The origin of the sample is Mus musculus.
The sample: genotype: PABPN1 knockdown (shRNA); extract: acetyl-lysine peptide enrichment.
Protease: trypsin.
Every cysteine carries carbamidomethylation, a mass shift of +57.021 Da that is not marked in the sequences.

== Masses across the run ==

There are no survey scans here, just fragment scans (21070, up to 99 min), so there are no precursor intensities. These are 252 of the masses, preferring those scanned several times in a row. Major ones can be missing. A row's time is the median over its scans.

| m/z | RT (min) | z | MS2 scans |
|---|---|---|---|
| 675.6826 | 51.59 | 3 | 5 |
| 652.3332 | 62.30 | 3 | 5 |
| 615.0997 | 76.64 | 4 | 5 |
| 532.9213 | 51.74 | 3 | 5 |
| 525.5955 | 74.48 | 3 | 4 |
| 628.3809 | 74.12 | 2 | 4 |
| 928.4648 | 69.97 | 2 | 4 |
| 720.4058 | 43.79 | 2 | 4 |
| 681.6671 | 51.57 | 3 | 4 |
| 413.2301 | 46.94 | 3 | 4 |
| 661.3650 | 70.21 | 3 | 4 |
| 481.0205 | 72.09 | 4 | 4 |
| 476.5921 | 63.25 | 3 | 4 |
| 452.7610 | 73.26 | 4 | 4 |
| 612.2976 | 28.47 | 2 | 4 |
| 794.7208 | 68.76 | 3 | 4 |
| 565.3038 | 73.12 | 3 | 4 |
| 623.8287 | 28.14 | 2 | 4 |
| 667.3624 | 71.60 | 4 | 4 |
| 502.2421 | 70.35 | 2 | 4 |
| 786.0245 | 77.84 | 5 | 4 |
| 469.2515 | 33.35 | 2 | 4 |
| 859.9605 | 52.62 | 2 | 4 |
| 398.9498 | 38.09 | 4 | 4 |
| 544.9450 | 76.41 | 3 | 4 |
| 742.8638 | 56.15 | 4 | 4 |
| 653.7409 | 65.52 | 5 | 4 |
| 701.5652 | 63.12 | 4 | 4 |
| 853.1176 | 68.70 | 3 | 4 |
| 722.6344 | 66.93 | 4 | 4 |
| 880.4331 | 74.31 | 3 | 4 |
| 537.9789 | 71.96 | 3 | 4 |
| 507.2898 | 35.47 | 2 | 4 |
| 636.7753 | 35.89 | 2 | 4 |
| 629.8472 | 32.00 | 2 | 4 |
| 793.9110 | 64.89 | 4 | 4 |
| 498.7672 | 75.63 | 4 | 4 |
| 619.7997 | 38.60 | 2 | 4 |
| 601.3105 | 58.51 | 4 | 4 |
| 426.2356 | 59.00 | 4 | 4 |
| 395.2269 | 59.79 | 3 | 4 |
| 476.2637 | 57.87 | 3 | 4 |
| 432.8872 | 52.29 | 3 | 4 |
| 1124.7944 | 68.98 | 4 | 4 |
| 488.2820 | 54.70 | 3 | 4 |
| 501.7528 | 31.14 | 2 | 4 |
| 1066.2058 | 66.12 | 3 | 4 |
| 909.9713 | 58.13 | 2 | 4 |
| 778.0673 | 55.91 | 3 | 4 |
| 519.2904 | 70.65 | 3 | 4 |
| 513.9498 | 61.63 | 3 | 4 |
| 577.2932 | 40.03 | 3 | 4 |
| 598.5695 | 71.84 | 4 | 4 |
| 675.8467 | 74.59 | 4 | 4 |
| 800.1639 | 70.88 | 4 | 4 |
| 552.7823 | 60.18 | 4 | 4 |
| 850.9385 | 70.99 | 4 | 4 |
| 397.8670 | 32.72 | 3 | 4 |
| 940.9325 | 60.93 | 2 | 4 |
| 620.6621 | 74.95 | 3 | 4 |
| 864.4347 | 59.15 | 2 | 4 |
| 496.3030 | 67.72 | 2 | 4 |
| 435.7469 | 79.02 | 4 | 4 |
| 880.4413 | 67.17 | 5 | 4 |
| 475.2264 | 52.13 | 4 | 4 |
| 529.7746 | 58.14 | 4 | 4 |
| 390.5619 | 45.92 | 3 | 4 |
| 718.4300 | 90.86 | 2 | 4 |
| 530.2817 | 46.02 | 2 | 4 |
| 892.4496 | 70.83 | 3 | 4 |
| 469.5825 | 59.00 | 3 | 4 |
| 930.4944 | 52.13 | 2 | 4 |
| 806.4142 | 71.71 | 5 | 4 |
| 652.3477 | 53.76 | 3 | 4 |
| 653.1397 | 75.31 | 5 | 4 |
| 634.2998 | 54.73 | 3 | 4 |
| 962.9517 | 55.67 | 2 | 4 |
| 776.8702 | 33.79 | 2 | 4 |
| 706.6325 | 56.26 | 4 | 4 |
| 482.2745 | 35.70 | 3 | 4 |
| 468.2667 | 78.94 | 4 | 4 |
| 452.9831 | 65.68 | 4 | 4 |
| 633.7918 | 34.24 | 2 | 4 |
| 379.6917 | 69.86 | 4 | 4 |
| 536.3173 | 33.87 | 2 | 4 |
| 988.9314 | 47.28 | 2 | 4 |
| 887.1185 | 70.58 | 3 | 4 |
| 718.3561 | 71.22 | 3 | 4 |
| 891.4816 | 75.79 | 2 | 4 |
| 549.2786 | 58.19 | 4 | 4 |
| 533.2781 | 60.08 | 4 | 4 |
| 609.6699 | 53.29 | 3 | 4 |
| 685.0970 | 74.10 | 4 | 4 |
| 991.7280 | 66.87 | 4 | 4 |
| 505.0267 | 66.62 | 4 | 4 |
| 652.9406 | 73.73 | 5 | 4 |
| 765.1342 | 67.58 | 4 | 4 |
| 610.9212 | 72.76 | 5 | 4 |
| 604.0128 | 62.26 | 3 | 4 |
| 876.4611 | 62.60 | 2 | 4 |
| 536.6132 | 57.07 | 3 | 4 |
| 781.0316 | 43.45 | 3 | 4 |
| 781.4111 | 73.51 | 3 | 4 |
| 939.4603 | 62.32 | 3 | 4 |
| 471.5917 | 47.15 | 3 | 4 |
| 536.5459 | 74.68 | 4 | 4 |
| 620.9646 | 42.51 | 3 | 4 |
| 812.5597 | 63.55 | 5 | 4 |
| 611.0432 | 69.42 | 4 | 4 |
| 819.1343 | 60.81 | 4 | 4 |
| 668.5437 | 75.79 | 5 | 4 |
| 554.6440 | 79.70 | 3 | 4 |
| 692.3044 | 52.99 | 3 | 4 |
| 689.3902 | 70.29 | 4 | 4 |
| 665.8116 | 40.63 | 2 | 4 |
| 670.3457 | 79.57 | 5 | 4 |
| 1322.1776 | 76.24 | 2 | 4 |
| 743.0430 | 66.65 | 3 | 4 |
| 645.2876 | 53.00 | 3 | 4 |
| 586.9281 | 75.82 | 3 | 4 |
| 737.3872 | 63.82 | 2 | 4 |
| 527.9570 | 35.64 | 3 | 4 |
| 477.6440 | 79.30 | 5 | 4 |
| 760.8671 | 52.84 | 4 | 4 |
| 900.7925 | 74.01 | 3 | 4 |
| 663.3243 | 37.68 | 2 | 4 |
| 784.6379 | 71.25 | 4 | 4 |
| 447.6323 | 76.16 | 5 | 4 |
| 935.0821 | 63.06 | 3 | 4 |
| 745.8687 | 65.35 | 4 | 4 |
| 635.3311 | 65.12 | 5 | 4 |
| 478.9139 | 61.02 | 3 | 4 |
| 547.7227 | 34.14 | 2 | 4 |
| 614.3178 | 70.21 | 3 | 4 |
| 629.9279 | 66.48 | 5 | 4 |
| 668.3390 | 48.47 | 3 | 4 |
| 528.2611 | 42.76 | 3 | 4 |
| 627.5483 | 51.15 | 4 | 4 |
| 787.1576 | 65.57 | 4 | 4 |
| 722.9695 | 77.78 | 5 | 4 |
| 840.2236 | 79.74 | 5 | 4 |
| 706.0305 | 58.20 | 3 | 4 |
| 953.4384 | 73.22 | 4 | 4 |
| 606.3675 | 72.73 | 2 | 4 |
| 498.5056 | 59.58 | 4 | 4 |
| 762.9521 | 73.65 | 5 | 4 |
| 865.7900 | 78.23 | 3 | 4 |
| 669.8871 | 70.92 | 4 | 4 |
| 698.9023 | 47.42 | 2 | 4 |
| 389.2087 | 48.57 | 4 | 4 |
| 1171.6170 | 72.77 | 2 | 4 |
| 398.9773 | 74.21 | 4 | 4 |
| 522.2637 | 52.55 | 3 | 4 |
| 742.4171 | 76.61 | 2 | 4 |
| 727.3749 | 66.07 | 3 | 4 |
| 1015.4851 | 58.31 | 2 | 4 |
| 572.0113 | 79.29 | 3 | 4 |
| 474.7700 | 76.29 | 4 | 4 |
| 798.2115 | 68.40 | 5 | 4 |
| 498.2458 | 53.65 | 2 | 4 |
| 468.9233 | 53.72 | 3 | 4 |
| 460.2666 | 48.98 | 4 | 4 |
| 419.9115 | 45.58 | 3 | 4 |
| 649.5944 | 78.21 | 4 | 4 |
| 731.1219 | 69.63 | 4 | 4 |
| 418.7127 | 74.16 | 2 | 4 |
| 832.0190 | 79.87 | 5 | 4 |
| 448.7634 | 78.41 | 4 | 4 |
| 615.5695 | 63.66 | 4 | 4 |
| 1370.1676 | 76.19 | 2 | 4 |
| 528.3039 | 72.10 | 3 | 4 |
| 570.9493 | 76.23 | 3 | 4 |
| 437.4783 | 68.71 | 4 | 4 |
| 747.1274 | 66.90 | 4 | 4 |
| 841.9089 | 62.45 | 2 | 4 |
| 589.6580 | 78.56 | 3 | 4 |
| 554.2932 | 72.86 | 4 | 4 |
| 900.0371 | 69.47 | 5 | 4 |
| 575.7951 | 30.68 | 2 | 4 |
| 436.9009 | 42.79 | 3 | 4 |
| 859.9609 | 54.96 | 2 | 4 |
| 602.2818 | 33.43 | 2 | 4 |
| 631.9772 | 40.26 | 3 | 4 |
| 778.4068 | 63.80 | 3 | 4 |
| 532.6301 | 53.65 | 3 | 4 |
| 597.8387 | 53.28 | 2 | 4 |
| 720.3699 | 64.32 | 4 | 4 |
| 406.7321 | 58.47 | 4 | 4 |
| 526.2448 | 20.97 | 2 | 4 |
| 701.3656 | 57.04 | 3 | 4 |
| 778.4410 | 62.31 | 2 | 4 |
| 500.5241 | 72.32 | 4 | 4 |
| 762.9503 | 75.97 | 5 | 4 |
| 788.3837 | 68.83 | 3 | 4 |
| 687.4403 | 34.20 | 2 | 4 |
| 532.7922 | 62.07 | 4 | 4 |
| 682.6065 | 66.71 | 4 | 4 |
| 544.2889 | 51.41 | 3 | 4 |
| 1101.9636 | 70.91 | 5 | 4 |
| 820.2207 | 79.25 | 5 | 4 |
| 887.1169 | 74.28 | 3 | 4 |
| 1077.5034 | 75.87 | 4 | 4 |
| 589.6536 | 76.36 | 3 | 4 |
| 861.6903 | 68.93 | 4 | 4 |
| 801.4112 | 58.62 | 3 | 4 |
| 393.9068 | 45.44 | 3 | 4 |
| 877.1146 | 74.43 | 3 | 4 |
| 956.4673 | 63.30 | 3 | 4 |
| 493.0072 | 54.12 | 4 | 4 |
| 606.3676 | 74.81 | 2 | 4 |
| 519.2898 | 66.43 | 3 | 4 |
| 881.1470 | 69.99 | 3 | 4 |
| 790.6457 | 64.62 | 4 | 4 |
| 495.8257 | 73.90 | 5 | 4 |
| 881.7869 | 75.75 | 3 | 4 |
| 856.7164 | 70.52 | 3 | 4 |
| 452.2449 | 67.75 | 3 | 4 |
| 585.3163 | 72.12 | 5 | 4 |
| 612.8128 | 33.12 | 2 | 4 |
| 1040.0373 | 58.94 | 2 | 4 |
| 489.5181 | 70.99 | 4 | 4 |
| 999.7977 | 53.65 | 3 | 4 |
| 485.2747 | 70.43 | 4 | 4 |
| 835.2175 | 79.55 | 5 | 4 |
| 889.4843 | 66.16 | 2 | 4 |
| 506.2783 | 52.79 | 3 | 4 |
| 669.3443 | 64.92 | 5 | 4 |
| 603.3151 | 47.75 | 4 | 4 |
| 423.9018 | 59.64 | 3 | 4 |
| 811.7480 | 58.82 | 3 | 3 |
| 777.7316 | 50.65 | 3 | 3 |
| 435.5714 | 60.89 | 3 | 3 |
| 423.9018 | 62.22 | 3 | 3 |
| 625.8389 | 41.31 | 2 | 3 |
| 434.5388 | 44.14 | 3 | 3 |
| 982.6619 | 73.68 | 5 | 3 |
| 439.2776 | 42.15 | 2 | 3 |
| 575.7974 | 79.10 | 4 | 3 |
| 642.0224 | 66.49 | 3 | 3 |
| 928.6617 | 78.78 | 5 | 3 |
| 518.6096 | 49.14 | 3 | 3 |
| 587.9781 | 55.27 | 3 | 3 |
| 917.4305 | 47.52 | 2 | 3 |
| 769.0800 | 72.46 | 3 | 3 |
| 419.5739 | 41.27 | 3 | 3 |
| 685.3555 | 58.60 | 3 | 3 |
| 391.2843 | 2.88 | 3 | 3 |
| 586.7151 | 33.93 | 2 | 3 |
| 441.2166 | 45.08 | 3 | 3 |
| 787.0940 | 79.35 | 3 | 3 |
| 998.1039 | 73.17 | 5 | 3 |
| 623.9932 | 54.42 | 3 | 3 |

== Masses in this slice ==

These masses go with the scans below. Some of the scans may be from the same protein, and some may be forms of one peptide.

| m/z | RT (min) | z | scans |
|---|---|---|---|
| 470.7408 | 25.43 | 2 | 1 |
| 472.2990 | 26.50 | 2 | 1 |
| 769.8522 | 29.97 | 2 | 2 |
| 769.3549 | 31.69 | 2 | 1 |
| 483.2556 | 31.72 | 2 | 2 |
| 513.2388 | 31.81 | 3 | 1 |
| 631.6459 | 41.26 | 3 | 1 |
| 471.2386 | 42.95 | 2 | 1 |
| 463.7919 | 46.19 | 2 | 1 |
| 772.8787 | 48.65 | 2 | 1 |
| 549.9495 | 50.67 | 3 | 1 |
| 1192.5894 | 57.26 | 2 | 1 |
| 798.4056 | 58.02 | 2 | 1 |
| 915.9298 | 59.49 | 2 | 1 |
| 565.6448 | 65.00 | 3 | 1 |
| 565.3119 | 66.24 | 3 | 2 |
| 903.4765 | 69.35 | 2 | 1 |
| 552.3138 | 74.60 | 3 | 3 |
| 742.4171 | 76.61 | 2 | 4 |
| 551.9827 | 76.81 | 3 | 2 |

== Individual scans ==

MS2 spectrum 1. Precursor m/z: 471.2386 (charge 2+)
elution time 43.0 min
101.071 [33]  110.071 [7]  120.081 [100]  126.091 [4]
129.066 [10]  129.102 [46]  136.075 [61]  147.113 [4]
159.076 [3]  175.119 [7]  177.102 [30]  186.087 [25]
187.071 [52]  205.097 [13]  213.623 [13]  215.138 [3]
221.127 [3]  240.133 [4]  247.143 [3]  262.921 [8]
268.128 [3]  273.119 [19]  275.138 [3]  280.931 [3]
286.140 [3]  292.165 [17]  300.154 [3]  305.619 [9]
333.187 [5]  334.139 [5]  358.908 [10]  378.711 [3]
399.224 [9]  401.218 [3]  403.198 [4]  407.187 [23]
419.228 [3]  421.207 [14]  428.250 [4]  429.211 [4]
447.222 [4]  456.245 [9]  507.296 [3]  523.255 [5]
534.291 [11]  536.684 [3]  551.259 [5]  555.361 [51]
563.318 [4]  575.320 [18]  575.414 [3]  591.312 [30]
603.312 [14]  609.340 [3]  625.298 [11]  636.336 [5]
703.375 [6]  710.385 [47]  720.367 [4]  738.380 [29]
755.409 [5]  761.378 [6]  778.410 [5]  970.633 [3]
Rank 1: YKELGFQG
Confidence: 0.90
Peak assignments: immonium Q 101.07, immonium F 120.08, immonium Y 136.08, y2-H2O 186.09, y2-NH3 187.07, b2-NH3 275.14, b2 292.17, int(ELG) 300.15, y3-NH3 334.14, b3-H2O 403.20, b3 421.21, int(KELG) 428.25, int(ELGF) 447.22, b4 534.29, a5 563.32, b5 591.31, a6 710.39, b6-H2O 720.37, b6 738.38, y7-NH3 761.38, y7 778.41

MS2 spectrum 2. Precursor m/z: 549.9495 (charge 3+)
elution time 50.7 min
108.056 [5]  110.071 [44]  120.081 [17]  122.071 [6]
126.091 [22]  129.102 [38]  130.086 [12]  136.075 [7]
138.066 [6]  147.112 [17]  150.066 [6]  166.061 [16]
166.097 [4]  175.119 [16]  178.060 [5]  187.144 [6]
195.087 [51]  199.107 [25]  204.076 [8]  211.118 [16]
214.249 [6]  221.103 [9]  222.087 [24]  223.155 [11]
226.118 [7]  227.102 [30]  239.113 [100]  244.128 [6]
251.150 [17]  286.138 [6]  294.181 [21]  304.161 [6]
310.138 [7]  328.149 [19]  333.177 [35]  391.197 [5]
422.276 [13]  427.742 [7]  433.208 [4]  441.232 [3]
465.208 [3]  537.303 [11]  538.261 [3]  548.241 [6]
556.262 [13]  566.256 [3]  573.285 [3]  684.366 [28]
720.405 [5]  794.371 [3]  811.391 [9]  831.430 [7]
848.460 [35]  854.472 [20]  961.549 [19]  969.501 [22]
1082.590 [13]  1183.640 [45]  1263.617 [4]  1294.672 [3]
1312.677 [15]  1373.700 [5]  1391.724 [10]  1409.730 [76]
Rank 1: THPETLDK(ac)FDKFK
Confidence: 0.99
Peak assignments: immonium H 110.07, immonium F 120.08, immonium K(ac)-NH3 126.09, y1-H2O 129.10, y1-NH3 130.09, y1 147.11, int(PE-CO) 199.11, a2 211.12, b2-H2O 221.10, int(PE) 227.10, b2 239.11, int(DK) 244.13, int(DK(ac)) 286.14, y2 294.18, int(PET-H2O) 310.14, int(PET) 328.15, int(FDK) 391.20, y3 422.28, y6++ 427.74, int(DK(ac)F) 433.21, int(PETL) 441.23, b4 465.21, y4 537.30, a5 538.26, b5-H2O 548.24, int(PETLD) 556.26, b5 566.26, y5 684.37, b7 794.37, y6 854.47, y7 969.50, y8 1082.59, y9 1183.64, y10-H2O 1294.67, y10 1312.68, y11-H2O 1391.72, y11 1409.73

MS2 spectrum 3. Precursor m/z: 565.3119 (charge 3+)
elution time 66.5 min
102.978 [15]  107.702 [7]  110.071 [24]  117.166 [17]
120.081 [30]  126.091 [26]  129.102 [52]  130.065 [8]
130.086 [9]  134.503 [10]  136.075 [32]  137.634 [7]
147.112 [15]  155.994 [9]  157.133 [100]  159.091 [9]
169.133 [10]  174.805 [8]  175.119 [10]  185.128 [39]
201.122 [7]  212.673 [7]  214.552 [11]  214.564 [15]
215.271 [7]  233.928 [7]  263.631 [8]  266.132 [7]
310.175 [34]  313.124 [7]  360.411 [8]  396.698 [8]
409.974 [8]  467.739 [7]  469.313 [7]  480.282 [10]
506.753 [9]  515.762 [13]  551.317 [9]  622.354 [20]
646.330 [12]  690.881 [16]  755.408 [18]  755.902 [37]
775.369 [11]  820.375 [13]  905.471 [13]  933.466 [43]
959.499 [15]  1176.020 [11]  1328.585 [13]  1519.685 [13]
Rank 1: ALELFRNDIAAK(ac)YK
Confidence: 0.99
Peak assignments: immonium F 120.08, immonium K(ac)-NH3 126.09, y1-H2O 129.10, y1-NH3 130.09, immonium Y 136.08, y1 147.11, a2 157.13, b2 185.13, y2 310.18, y3 480.28, y4 551.32, y5 622.35, y11++ 690.88, y12++ 755.41, b8 959.50

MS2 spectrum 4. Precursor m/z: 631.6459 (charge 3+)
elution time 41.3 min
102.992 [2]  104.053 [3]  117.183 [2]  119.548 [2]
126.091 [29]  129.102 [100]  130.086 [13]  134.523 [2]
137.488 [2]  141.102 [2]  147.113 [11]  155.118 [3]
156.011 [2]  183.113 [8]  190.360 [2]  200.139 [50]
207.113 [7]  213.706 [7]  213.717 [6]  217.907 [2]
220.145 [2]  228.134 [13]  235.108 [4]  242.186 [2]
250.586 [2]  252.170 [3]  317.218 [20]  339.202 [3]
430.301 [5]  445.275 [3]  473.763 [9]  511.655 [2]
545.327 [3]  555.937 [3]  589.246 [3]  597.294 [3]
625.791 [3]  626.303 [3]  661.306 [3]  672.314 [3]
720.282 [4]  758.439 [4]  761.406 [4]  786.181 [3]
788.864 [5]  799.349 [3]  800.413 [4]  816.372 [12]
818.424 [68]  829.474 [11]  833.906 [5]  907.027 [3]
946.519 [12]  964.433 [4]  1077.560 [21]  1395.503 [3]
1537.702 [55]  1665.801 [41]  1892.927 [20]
Rank 1: NLKSEEDMKGSEDLK(ac)K
Confidence: 0.99
Peak assignments: immonium M 104.05, immonium K(ac)-NH3 126.09, y1-H2O 129.10, y1-NH3 130.09, y1 147.11, a2 200.14, b2 228.13, int(LK) 242.19, y2 317.22, b3-NH3 339.20, y3 430.30, y8++ 473.76, y4 545.33, y14+++ 555.94, y6 761.41, b14++ 788.86, b7-NH3 799.35, y7-H2O 800.41, b7 816.37, y7 818.42, y8 946.52, y9 1077.56, y13 1537.70, y14 1665.80, p 1892.93

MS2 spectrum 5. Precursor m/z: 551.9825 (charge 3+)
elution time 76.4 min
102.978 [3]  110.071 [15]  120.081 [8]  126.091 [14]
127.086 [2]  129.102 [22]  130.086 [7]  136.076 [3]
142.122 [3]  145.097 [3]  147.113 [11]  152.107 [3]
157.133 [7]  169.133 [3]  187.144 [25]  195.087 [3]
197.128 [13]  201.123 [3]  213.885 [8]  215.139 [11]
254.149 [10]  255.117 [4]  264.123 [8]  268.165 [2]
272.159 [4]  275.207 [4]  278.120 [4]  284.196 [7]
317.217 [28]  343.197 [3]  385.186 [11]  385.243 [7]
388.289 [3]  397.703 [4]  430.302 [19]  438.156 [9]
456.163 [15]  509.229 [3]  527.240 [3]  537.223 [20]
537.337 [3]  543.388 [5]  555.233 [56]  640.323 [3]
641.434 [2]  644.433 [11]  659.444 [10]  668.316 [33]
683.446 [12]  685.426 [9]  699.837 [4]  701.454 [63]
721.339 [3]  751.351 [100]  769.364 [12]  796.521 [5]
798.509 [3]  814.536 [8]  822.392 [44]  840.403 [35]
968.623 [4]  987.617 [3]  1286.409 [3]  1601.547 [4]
Rank 1: HGCTVLTALGTILK(ac)K
Confidence: 0.99
Peak assignments: immonium H 110.07, immonium K(ac)-NH3 126.09, y1-H2O 129.10, y1-NH3 130.09, y1 147.11, int(LT-CO) 187.14, b2 195.09, int(LT-H2O) 197.13, int(TV) 201.12, int(LT) 215.14, int(LGT-H2O) 254.15, int(LGT) 272.16, b5++ 278.12, int(LK(ac)) 284.20, y2 317.22, int(TALG) 343.20, b7++ 385.19, int(VLTA) 385.24, y3 430.30, b4-H2O 438.16, b4 456.16, a5 527.24, b5-H2O 537.22, y4 543.39, b5 555.23, a6 640.32, y5 644.43, b6 668.32, y6-H2O 683.45, y6 701.45, b7-H2O 751.35, b7 769.36, y7-H2O 796.52, y7 814.54, b8-H2O 822.39, b8 840.40

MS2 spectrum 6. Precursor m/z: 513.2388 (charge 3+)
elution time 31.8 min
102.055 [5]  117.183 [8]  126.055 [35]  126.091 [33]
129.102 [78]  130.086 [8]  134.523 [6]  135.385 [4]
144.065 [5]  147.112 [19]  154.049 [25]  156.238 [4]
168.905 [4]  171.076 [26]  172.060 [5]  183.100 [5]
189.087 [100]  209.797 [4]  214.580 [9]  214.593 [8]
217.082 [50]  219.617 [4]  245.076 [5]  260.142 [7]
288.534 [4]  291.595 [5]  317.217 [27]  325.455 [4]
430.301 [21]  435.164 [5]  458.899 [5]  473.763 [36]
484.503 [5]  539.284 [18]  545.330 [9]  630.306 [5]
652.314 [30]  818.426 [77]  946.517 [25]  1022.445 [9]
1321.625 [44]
Compared with scan 4, the neutral mass is about 355.22 Da lighter. Shared peaks include scan 4's y1, y2, y3, y4, y7, y8 and y8++.
Rank 1: SEEDMKGSEDLK(ac)K
Confidence: 0.99
Peak assignments: immonium E 102.06, immonium K(ac)-NH3 126.09, y1-H2O 129.10, y1-NH3 130.09, y1 147.11, a2 189.09, b2 217.08, int(ED) 245.08, int(MK) 260.14, y2 317.22, y3 430.30, y8++ 473.76, y9++ 539.28, y4 545.33, y11-H2O++ 652.31, y7 818.43, y8 946.52, y11 1321.63

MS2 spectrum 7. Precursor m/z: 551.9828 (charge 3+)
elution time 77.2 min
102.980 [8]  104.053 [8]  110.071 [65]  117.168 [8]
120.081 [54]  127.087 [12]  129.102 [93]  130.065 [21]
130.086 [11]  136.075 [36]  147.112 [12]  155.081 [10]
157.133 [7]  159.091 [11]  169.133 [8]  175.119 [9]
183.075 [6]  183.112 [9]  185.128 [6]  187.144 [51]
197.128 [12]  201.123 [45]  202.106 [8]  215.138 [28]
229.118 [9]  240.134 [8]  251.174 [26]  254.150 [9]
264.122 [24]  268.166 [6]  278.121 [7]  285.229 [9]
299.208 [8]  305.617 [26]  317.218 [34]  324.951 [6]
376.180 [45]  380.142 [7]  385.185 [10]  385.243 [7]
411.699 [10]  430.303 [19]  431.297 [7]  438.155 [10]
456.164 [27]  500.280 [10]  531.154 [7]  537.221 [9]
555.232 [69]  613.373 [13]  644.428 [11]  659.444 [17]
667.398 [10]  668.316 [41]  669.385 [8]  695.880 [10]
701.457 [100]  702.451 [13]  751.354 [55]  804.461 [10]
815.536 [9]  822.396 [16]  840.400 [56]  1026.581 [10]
The same precursor as scan 5. Shared peaks include that scan's b6, b7++, b8, y1, y2, y3, y5 and y6.
Rank 1: HGCTVLTALGTILK(ac)K
Confidence: 0.99
Peak assignments: immonium H 110.07, y1-H2O 129.10, y1-NH3 130.09, y1 147.11, int(AL-CO) 157.13, int(TV-H2O) 183.11, int(AL) 185.13, int(LT-CO) 187.14, int(LT-H2O) 197.13, int(TV) 201.12, int(LT) 215.14, b5++ 278.12, y2-H2O 299.21, y2 317.22, b7-H2O++ 376.18, b7++ 385.19, int(VLTA) 385.24, b8-H2O++ 411.70, y3 430.30, b4-H2O 438.16, b4 456.16, b5-H2O 537.22, b5 555.23, y5 644.43, b6 668.32, y6 701.46, b7-H2O 751.35, b8-H2O 822.40, b8 840.40

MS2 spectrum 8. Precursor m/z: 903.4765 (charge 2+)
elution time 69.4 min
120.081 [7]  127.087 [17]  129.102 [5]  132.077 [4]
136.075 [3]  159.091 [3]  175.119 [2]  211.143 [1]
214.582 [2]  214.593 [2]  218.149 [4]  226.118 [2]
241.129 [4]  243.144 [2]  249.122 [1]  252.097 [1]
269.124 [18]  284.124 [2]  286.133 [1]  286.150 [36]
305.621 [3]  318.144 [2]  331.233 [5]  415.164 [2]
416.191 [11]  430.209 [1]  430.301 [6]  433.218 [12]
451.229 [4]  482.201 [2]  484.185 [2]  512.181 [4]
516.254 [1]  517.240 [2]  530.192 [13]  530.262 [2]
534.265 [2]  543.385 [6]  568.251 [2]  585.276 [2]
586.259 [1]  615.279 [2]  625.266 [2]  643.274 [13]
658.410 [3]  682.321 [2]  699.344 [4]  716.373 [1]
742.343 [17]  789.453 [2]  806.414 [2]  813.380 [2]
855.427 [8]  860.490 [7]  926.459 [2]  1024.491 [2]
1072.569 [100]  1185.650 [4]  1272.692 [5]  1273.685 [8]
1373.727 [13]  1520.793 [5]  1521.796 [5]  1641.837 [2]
Rank 1: no peptide assigned

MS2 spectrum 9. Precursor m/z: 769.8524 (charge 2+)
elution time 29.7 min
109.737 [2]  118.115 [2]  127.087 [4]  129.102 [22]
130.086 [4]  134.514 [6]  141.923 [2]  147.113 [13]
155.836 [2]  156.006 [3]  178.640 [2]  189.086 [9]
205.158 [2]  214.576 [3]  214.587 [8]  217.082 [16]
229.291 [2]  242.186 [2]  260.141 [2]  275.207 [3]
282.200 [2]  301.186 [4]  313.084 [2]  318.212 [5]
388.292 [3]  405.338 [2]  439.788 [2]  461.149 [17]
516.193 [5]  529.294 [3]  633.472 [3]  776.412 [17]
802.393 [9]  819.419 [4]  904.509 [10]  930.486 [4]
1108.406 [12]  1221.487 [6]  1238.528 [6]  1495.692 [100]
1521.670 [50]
Rank 1: SEEDMK(ac)GSEDLKK selected as M+1
Confidence: 0.90
Peak assignments: y1-H2O 129.10, y1-NH3 130.09, y1 147.11, a2 189.09, b2 217.08, y2 275.21, y3 388.29, b4 461.15, y7 776.41

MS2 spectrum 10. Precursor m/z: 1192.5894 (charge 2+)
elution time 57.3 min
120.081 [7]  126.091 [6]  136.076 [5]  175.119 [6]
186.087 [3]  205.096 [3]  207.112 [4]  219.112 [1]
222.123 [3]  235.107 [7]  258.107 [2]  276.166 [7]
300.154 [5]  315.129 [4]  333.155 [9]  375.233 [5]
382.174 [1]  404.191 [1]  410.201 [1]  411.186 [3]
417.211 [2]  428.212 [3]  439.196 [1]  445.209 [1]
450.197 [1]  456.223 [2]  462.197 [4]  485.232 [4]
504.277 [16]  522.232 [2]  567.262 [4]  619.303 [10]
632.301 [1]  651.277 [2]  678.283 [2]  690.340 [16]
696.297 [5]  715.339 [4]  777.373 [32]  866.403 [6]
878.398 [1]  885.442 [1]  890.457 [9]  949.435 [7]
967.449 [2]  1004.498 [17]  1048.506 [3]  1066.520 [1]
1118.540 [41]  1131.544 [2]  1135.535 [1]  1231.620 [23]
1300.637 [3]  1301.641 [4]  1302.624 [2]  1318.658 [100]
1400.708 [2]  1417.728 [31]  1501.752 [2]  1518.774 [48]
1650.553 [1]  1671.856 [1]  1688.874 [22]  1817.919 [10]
Rank 1: YAFGQEK(ac)TVSLNNLSADEVTR
Confidence: 0.99
Peak assignments: immonium F 120.08, immonium K(ac)-NH3 126.09, immonium Y 136.08, y1 175.12, int(GQ) 186.09, int(FG) 205.10, a2 207.11, int(AF) 219.11, b2 235.11, int(QE) 258.11, y2 276.17, int(EK(ac)) 300.15, int(GQE) 315.13, int(FGQ) 333.16, y3 375.23, b3 382.17, int(AFGQ) 404.19, int(QEK(ac)-H2O) 410.20, int(QEK(ac)) 428.21, b4 439.20, int(FGQE) 462.20, int(GQEK(ac)) 485.23, y4 504.28, y5 619.30, b6-H2O 678.28, y6 690.34, b6 696.30, y7 777.37, b7 866.40, y8 890.46, b8-H2O 949.44, b8 967.45, y9 1004.50, b9-H2O 1048.51, b9 1066.52, y10 1118.54, b10-H2O 1135.54, y11 1231.62, y12-H2O 1300.64, y12-NH3 1301.64, y12 1318.66, y13-NH3 1400.71, y13 1417.73, y14-NH3 1501.75, y14 1518.77, y15-NH3 1671.86, y15 1688.87, y16 1817.92

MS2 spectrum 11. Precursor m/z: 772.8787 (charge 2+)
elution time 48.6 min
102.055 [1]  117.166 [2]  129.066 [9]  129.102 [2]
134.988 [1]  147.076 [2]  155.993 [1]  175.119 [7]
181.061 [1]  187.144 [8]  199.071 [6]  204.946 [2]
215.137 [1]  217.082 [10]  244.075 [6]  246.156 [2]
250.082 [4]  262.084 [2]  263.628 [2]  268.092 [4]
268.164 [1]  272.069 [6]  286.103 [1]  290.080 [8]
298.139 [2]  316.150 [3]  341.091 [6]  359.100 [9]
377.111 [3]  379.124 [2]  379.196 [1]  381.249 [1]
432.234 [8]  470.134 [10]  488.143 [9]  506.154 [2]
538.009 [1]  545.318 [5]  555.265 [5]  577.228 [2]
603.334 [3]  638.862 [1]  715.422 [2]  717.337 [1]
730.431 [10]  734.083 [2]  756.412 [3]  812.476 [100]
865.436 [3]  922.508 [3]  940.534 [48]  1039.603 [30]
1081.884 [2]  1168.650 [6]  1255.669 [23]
Rank 1: ECSEVQPK(ac)LWAR
Confidence: 0.99
Peak assignments: a1 102.06, y1 175.12, int(SE-H2O) 199.07, int(SE) 217.08, y2 246.16, a2 262.08, int(PK(ac)) 268.16, b2-H2O 272.07, b2 290.08, int(SEV-H2O) 298.14, int(SEV) 316.15, b3-H2O 359.10, b3 377.11, int(PK(ac)L) 381.25, y3 432.23, b4-H2O 488.14, b4 506.15, y4 545.32, y5 715.42, y6 812.48, y7 940.53, y8 1039.60, y9 1168.65, y10 1255.67

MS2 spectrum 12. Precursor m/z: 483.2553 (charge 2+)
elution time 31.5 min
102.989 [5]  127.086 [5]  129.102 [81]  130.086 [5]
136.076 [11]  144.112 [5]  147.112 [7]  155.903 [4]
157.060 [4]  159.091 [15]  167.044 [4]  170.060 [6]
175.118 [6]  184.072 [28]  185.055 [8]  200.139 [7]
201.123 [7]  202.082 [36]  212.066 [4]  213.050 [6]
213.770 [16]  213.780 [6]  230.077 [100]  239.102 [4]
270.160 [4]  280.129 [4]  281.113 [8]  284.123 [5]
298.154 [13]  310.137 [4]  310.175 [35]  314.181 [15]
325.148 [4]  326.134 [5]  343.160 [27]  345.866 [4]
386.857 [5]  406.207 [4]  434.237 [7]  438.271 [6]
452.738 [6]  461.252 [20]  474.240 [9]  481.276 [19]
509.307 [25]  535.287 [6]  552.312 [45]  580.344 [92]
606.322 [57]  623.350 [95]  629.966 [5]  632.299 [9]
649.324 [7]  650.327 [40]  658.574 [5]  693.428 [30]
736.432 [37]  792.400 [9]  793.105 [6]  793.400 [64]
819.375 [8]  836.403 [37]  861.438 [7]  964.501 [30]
Rank 1: NDIAAK(carb)YK
Confidence: 0.90
Peak assignments: y1-H2O 129.10, y1-NH3 130.09, immonium Y 136.08, y1 147.11, a2 202.08, b2-H2O 212.07, b2-NH3 213.05, b2 230.08, y2 310.18, int(AAK(carb)) 314.18, b3-H2O 325.15, b3-NH3 326.13, b3 343.16, int(AK(carb)Y) 406.21, y3 481.28, y4-NH3 535.29, y4 552.31, y5-NH3 606.32, y5 623.35, y6 736.43

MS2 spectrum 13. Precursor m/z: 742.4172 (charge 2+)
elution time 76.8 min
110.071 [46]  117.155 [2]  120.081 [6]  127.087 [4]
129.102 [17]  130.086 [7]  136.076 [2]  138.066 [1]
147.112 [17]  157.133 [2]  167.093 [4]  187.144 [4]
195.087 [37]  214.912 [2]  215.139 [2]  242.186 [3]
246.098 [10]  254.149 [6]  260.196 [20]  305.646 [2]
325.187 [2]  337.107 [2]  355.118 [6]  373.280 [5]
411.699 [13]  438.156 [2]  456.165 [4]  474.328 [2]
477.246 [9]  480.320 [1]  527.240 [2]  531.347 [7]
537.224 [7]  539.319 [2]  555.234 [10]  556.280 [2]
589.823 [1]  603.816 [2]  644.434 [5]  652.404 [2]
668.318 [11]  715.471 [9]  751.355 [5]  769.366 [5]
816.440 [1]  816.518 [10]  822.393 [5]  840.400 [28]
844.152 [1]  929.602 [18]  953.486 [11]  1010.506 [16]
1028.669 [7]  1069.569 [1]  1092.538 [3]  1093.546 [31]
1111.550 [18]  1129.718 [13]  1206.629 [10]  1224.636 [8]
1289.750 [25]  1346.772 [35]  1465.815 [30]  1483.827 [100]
Relative to scan 5, this peptide measures about 170.11 Da lighter. The peaks in common include that scan's b2, b4, b5, b6, b7, b8 and y1. Moved by the same mass: that scan's y3 to 260.20 (y2 here), y4 to 373.28 (y3 here), y5 to 474.33 (y4 here), y6 to 531.35 (y5 here), y7 to 644.43 (y6 here).
Rank 1: HGCTVLTALGTILK
Confidence: 0.99
Peak assignments: immonium H 110.07, y1-H2O 129.10, y1-NH3 130.09, y1 147.11, a2 167.09, int(LT-CO) 187.14, b2 195.09, int(LT) 215.14, y2-H2O 242.19, y2 260.20, b3-H2O 337.11, b3 355.12, y3 373.28, b8-H2O++ 411.70, b4-H2O 438.16, b4 456.17, y4 474.33, b9++ 477.25, a5 527.24, y5 531.35, b5-H2O 537.22, b5 555.23, b11++ 556.28, b12-H2O++ 603.82, y6 644.43, b6 668.32, y7 715.47, b7-H2O 751.36, b7 769.37, y8 816.52, b8-H2O 822.39, b8 840.40, y9 929.60, b9 953.49, b10 1010.51, y10 1028.67, b11-H2O 1093.55, b11 1111.55, y11 1129.72, b12-H2O 1206.63, b12 1224.64, y12 1289.75, y13 1346.77, p 1483.83

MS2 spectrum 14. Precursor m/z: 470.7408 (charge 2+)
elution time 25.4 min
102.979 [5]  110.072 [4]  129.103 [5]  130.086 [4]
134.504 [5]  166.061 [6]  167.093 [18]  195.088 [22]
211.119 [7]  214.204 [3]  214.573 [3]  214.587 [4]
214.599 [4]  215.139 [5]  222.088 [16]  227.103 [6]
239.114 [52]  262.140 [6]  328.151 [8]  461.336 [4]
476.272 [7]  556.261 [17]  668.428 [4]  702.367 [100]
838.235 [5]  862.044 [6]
Against scan 2, the neutral mass is about 707.36 Da lighter. Shared peaks include scan 2's b2. Shifted by that mass: that scan's y7 to 262.14 (y2 here), y9 to 476.27 (y4 here), y11 to 702.37 (y6 here).
Rank 1: THPETLDK
Confidence: 0.90
Peak assignments: immonium H 110.07, y1-H2O 129.10, y1-NH3 130.09, a2 211.12, int(TL) 215.14, int(PE) 227.10, b2 239.11, y2 262.14, int(PET) 328.15, y4 476.27, int(PETLD) 556.26, y6 702.37

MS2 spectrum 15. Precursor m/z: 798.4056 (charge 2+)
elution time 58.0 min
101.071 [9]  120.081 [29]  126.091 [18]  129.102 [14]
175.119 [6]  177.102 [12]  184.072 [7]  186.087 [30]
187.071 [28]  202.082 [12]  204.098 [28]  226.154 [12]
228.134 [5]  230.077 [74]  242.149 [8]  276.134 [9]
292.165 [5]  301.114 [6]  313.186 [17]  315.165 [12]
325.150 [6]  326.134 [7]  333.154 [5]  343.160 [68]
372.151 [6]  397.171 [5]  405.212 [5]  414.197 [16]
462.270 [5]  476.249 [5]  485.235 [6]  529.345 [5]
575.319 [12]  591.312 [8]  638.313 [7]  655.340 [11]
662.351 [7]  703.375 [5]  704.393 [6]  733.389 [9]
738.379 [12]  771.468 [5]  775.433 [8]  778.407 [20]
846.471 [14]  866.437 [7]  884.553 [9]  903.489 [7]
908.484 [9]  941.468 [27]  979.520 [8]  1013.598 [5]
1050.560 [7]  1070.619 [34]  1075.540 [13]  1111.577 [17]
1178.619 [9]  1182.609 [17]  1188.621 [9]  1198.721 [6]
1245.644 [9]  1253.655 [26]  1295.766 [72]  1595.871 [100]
Compared with scan 1, the neutral mass is about 654.33 Da heavier. Shared peaks include that scan's y7. Shifted by that mass: scan 1's b3 to 1075.54 (b9 here), b4 to 1188.62 (b10 here), b5 to 1245.64 (b11 here).
Rank 1: NDIAAK(ac)YKELGFQG
Confidence: 0.99
Peak assignments: immonium Q 101.07, immonium F 120.08, immonium K(ac)-NH3 126.09, y2-H2O 186.09, y2-NH3 187.07, a2 202.08, y2 204.10, b2 230.08, int(AK(ac)) 242.15, int(FQ) 276.13, int(YK) 292.17, int(AAK(ac)) 313.19, a3 315.17, b3-H2O 325.15, b3-NH3 326.13, y3-H2O 333.15, b3 343.16, b4-NH3 397.17, int(AK(ac)Y) 405.21, b4 414.20, int(K(ac)YK) 462.27, int(AAK(ac)Y) 476.25, b5 485.24, int(K(ac)YKE) 591.31, b6-NH3 638.31, b6 655.34, y7 778.41, y8 941.47, b9 1075.54, y9 1111.58, y10 1182.61, b10 1188.62, b11 1245.64, y11 1253.66

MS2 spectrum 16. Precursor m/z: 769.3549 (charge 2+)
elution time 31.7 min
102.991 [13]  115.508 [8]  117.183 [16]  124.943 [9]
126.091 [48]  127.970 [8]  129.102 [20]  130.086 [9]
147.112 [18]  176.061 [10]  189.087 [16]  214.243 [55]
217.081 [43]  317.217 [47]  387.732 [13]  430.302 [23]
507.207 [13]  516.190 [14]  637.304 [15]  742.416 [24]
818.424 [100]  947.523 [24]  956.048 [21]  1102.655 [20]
The same neutral mass as scan 6, at another charge and at about the same time. Recurring here: scan 6's b2, y1, y2, y3 and y7.
Rank 1: SEEDMKGSEDLK(ac)K
Confidence: 0.90
Peak assignments: immonium K(ac)-NH3 126.09, y1-H2O 129.10, y1-NH3 130.09, y1 147.11, a2 189.09, b2 217.08, y2 317.22, y3 430.30, y7 818.42

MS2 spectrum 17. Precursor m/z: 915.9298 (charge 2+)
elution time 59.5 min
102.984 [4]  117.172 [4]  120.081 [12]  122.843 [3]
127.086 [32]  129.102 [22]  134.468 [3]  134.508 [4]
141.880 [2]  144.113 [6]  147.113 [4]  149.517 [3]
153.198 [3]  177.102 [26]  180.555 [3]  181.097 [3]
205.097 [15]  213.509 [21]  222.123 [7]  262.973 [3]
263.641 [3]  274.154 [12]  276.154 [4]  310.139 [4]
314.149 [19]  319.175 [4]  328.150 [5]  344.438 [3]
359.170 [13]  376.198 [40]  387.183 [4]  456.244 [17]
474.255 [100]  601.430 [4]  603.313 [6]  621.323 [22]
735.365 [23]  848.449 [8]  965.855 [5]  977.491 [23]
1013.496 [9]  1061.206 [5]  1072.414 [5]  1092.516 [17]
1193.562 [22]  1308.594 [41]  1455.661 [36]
Rank 1: GFK(ac)FDTDELNFPTEK selected as M+1
Confidence: 0.99
Peak assignments: immonium F 120.08, y1-H2O 129.10, y1 147.11, a2 177.10, b2 205.10, y2 276.15, int(PTE-H2O) 310.14, int(PTE) 328.15, int(NFP) 359.17, y4-H2O 456.24, y4 474.26, y5-H2O 603.31, y5 621.32, y6 735.37, y7 848.45, y8 977.49, y9 1092.52, y10 1193.56, y11 1308.59, y12 1455.66

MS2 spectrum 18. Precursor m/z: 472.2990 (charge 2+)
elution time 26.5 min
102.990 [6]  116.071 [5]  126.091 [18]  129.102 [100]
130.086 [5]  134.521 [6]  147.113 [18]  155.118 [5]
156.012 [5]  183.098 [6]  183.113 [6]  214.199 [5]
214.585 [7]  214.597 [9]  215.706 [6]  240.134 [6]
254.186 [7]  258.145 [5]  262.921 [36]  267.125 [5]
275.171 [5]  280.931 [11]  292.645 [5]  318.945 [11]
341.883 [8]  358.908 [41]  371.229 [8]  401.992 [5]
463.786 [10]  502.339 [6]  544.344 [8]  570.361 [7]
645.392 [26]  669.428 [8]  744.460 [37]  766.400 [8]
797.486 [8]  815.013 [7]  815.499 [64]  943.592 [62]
Rank 1: KAVTK(ac)VQK
Confidence: 0.99
Peak assignments: immonium K(ac)-NH3 126.09, y1-H2O 129.10, y1-NH3 130.09, y1 147.11, b2-NH3 183.11, y2-NH3 258.15, y2 275.17, int(VTK(ac)) 371.23, p-NH3++ 463.79, y4 544.34, b5 570.36, y5 645.39, b6 669.43, y6 744.46, b7 797.49, y7 815.50, p 943.59

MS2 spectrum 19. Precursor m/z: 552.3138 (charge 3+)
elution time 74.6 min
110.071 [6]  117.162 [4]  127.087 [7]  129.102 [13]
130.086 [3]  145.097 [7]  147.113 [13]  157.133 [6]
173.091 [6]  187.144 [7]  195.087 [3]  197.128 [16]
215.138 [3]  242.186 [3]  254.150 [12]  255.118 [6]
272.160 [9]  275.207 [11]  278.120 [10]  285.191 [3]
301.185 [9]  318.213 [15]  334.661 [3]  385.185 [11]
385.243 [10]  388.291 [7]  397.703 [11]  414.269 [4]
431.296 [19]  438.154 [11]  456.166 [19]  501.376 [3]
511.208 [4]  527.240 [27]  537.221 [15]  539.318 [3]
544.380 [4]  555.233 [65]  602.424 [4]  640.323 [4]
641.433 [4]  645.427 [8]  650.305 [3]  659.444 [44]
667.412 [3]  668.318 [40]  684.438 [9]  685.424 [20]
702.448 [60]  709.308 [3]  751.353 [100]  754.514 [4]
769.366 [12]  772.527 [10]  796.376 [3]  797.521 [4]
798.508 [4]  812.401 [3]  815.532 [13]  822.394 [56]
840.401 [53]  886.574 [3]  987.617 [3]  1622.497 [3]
Against scan 7, this peptide measures about 0.99 Da heavier. Recurring here: scan 7's b4, b5, b5++, b6, b7++, b8 and y1. Moved by the same mass: that scan's y2 to 318.21, y3 to 431.30, y5 to 645.43, y6 to 702.45.
Rank 1: HGCTVLTALGTILK(carb)K
Confidence: 0.90
Peak assignments: immonium H 110.07, y1-H2O 129.10, y1-NH3 130.09, int(TA-CO) 145.10, y1 147.11, int(TA) 173.09, int(LT-CO) 187.14, b2 195.09, int(LT-H2O) 197.13, int(LT) 215.14, int(LGT-H2O) 254.15, int(LGT) 272.16, b5++ 278.12, int(LK(carb)) 285.19, y2-NH3 301.19, y2 318.21, b6++ 334.66, b7++ 385.19, int(VLTA) 385.24, y3-NH3 414.27, y3 431.30, b4-H2O 438.15, b4 456.17, a5 527.24, b5-H2O 537.22, y4 544.38, b5 555.23, a6 640.32, y5 645.43, b6-H2O 650.31, b6 668.32, y6-H2O 684.44, y6-NH3 685.42, y6 702.45, b7-H2O 751.35, b7 769.37, y7-H2O 797.52, y7-NH3 798.51, a8 812.40, y7 815.53, b8-H2O 822.39, b8 840.40, y8 886.57, y9 987.62

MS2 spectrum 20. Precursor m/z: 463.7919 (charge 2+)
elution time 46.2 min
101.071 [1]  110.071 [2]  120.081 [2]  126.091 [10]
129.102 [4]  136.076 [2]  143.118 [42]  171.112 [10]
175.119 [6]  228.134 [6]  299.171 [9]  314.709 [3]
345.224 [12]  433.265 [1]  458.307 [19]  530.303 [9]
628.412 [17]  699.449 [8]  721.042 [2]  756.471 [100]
Rank 1: AVGAK(ac)LGLR
Confidence: 0.99
Peak assignments: immonium K(ac)-NH3 126.09, a2 143.12, b2 171.11, y1 175.12, b3 228.13, b4 299.17, y5++ 314.71, y3 345.22, y4 458.31, y5 628.41, y6 699.45, y7 756.47

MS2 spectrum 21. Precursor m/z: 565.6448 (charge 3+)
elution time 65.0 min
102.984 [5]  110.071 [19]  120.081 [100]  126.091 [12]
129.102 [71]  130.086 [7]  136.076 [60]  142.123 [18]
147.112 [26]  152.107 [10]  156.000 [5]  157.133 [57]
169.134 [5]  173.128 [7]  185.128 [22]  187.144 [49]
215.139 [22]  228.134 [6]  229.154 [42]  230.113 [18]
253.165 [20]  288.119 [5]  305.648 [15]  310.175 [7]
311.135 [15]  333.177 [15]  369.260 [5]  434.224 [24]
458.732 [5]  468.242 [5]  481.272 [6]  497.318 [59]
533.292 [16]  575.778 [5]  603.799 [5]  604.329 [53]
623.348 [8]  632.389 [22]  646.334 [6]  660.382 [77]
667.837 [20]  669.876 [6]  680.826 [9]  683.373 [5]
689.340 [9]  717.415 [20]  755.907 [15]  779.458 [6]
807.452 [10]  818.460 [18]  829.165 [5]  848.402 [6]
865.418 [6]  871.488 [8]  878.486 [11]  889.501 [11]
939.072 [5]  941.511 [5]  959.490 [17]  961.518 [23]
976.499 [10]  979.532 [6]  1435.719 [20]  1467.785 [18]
Rank 1: ALELFRNDIAAK(carb)YK
Confidence: 0.40
Peak assignments: immonium F 120.08, y1-H2O 129.10, y1-NH3 130.09, immonium Y 136.08, y1 147.11, a2 157.13, b2 185.13, y2 310.18, y3 481.27, y5 623.35, y12++ 755.91, b8 959.49

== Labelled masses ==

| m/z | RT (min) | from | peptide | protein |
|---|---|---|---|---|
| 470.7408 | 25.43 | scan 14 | THPETLDK | Mb |
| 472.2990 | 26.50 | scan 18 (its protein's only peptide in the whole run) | KAVTK(ac)VQK | H2bc18 (rests on one peptide) |
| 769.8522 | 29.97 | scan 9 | SEEDMK(ac)GSEDLKK selected as M+1 | Mb |
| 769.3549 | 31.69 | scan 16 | SEEDMKGSEDLK(ac)K | Mb |
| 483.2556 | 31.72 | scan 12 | NDIAAK(carb)YK | Mb |
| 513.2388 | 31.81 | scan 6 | SEEDMKGSEDLK(ac)K | Mb |
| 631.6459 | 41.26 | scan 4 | NLKSEEDMKGSEDLK(ac)K | Mb |
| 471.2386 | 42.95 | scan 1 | YKELGFQG | Mb |
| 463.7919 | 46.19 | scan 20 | AVGAK(ac)LGLR | Ndufa2 |
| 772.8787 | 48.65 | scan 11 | ECSEVQPK(ac)LWAR | Ndufa2 |
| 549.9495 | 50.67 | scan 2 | THPETLDK(ac)FDKFK | Mb |
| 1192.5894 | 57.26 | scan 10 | YAFGQEK(ac)TVSLNNLSADEVTR | Ndufa2 |
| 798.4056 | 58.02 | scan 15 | NDIAAK(ac)YKELGFQG | Mb |
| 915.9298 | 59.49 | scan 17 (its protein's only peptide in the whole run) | GFK(ac)FDTDELNFPTEK selected as M+1 | Atp1a2 (rests on one peptide) |
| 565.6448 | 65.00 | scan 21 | ALELFRNDIAAK(carb)YK (only a guess) | Mb, if the peptide is right |
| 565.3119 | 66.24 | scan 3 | ALELFRNDIAAK(ac)YK | Mb |
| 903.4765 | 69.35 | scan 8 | not assigned | - |
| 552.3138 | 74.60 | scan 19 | HGCTVLTALGTILK(carb)K | Mb |
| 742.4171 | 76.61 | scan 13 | HGCTVLTALGTILK | Mb |
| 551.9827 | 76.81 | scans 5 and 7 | HGCTVLTALGTILK(ac)K | Mb |

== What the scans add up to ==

- Scans 1, 2, 3, 4, 5, 6, 7, 9, 12, 13, 14, 15, 16 and 19: 10 peptides of Myoglobin (Mb, P04247). These scans cover residues 36-79 and 135-154 of its 154 residues. Scan 21 may belong here too.
- Scans 10, 11 and 20: 3 peptides of NADH dehydrogenase [ubiquinone] 1 alpha subcomplex subunit 2 (Ndufa2, Q9CQ75). These scans cover residues 9-17 and 57-89 of its 99 residues.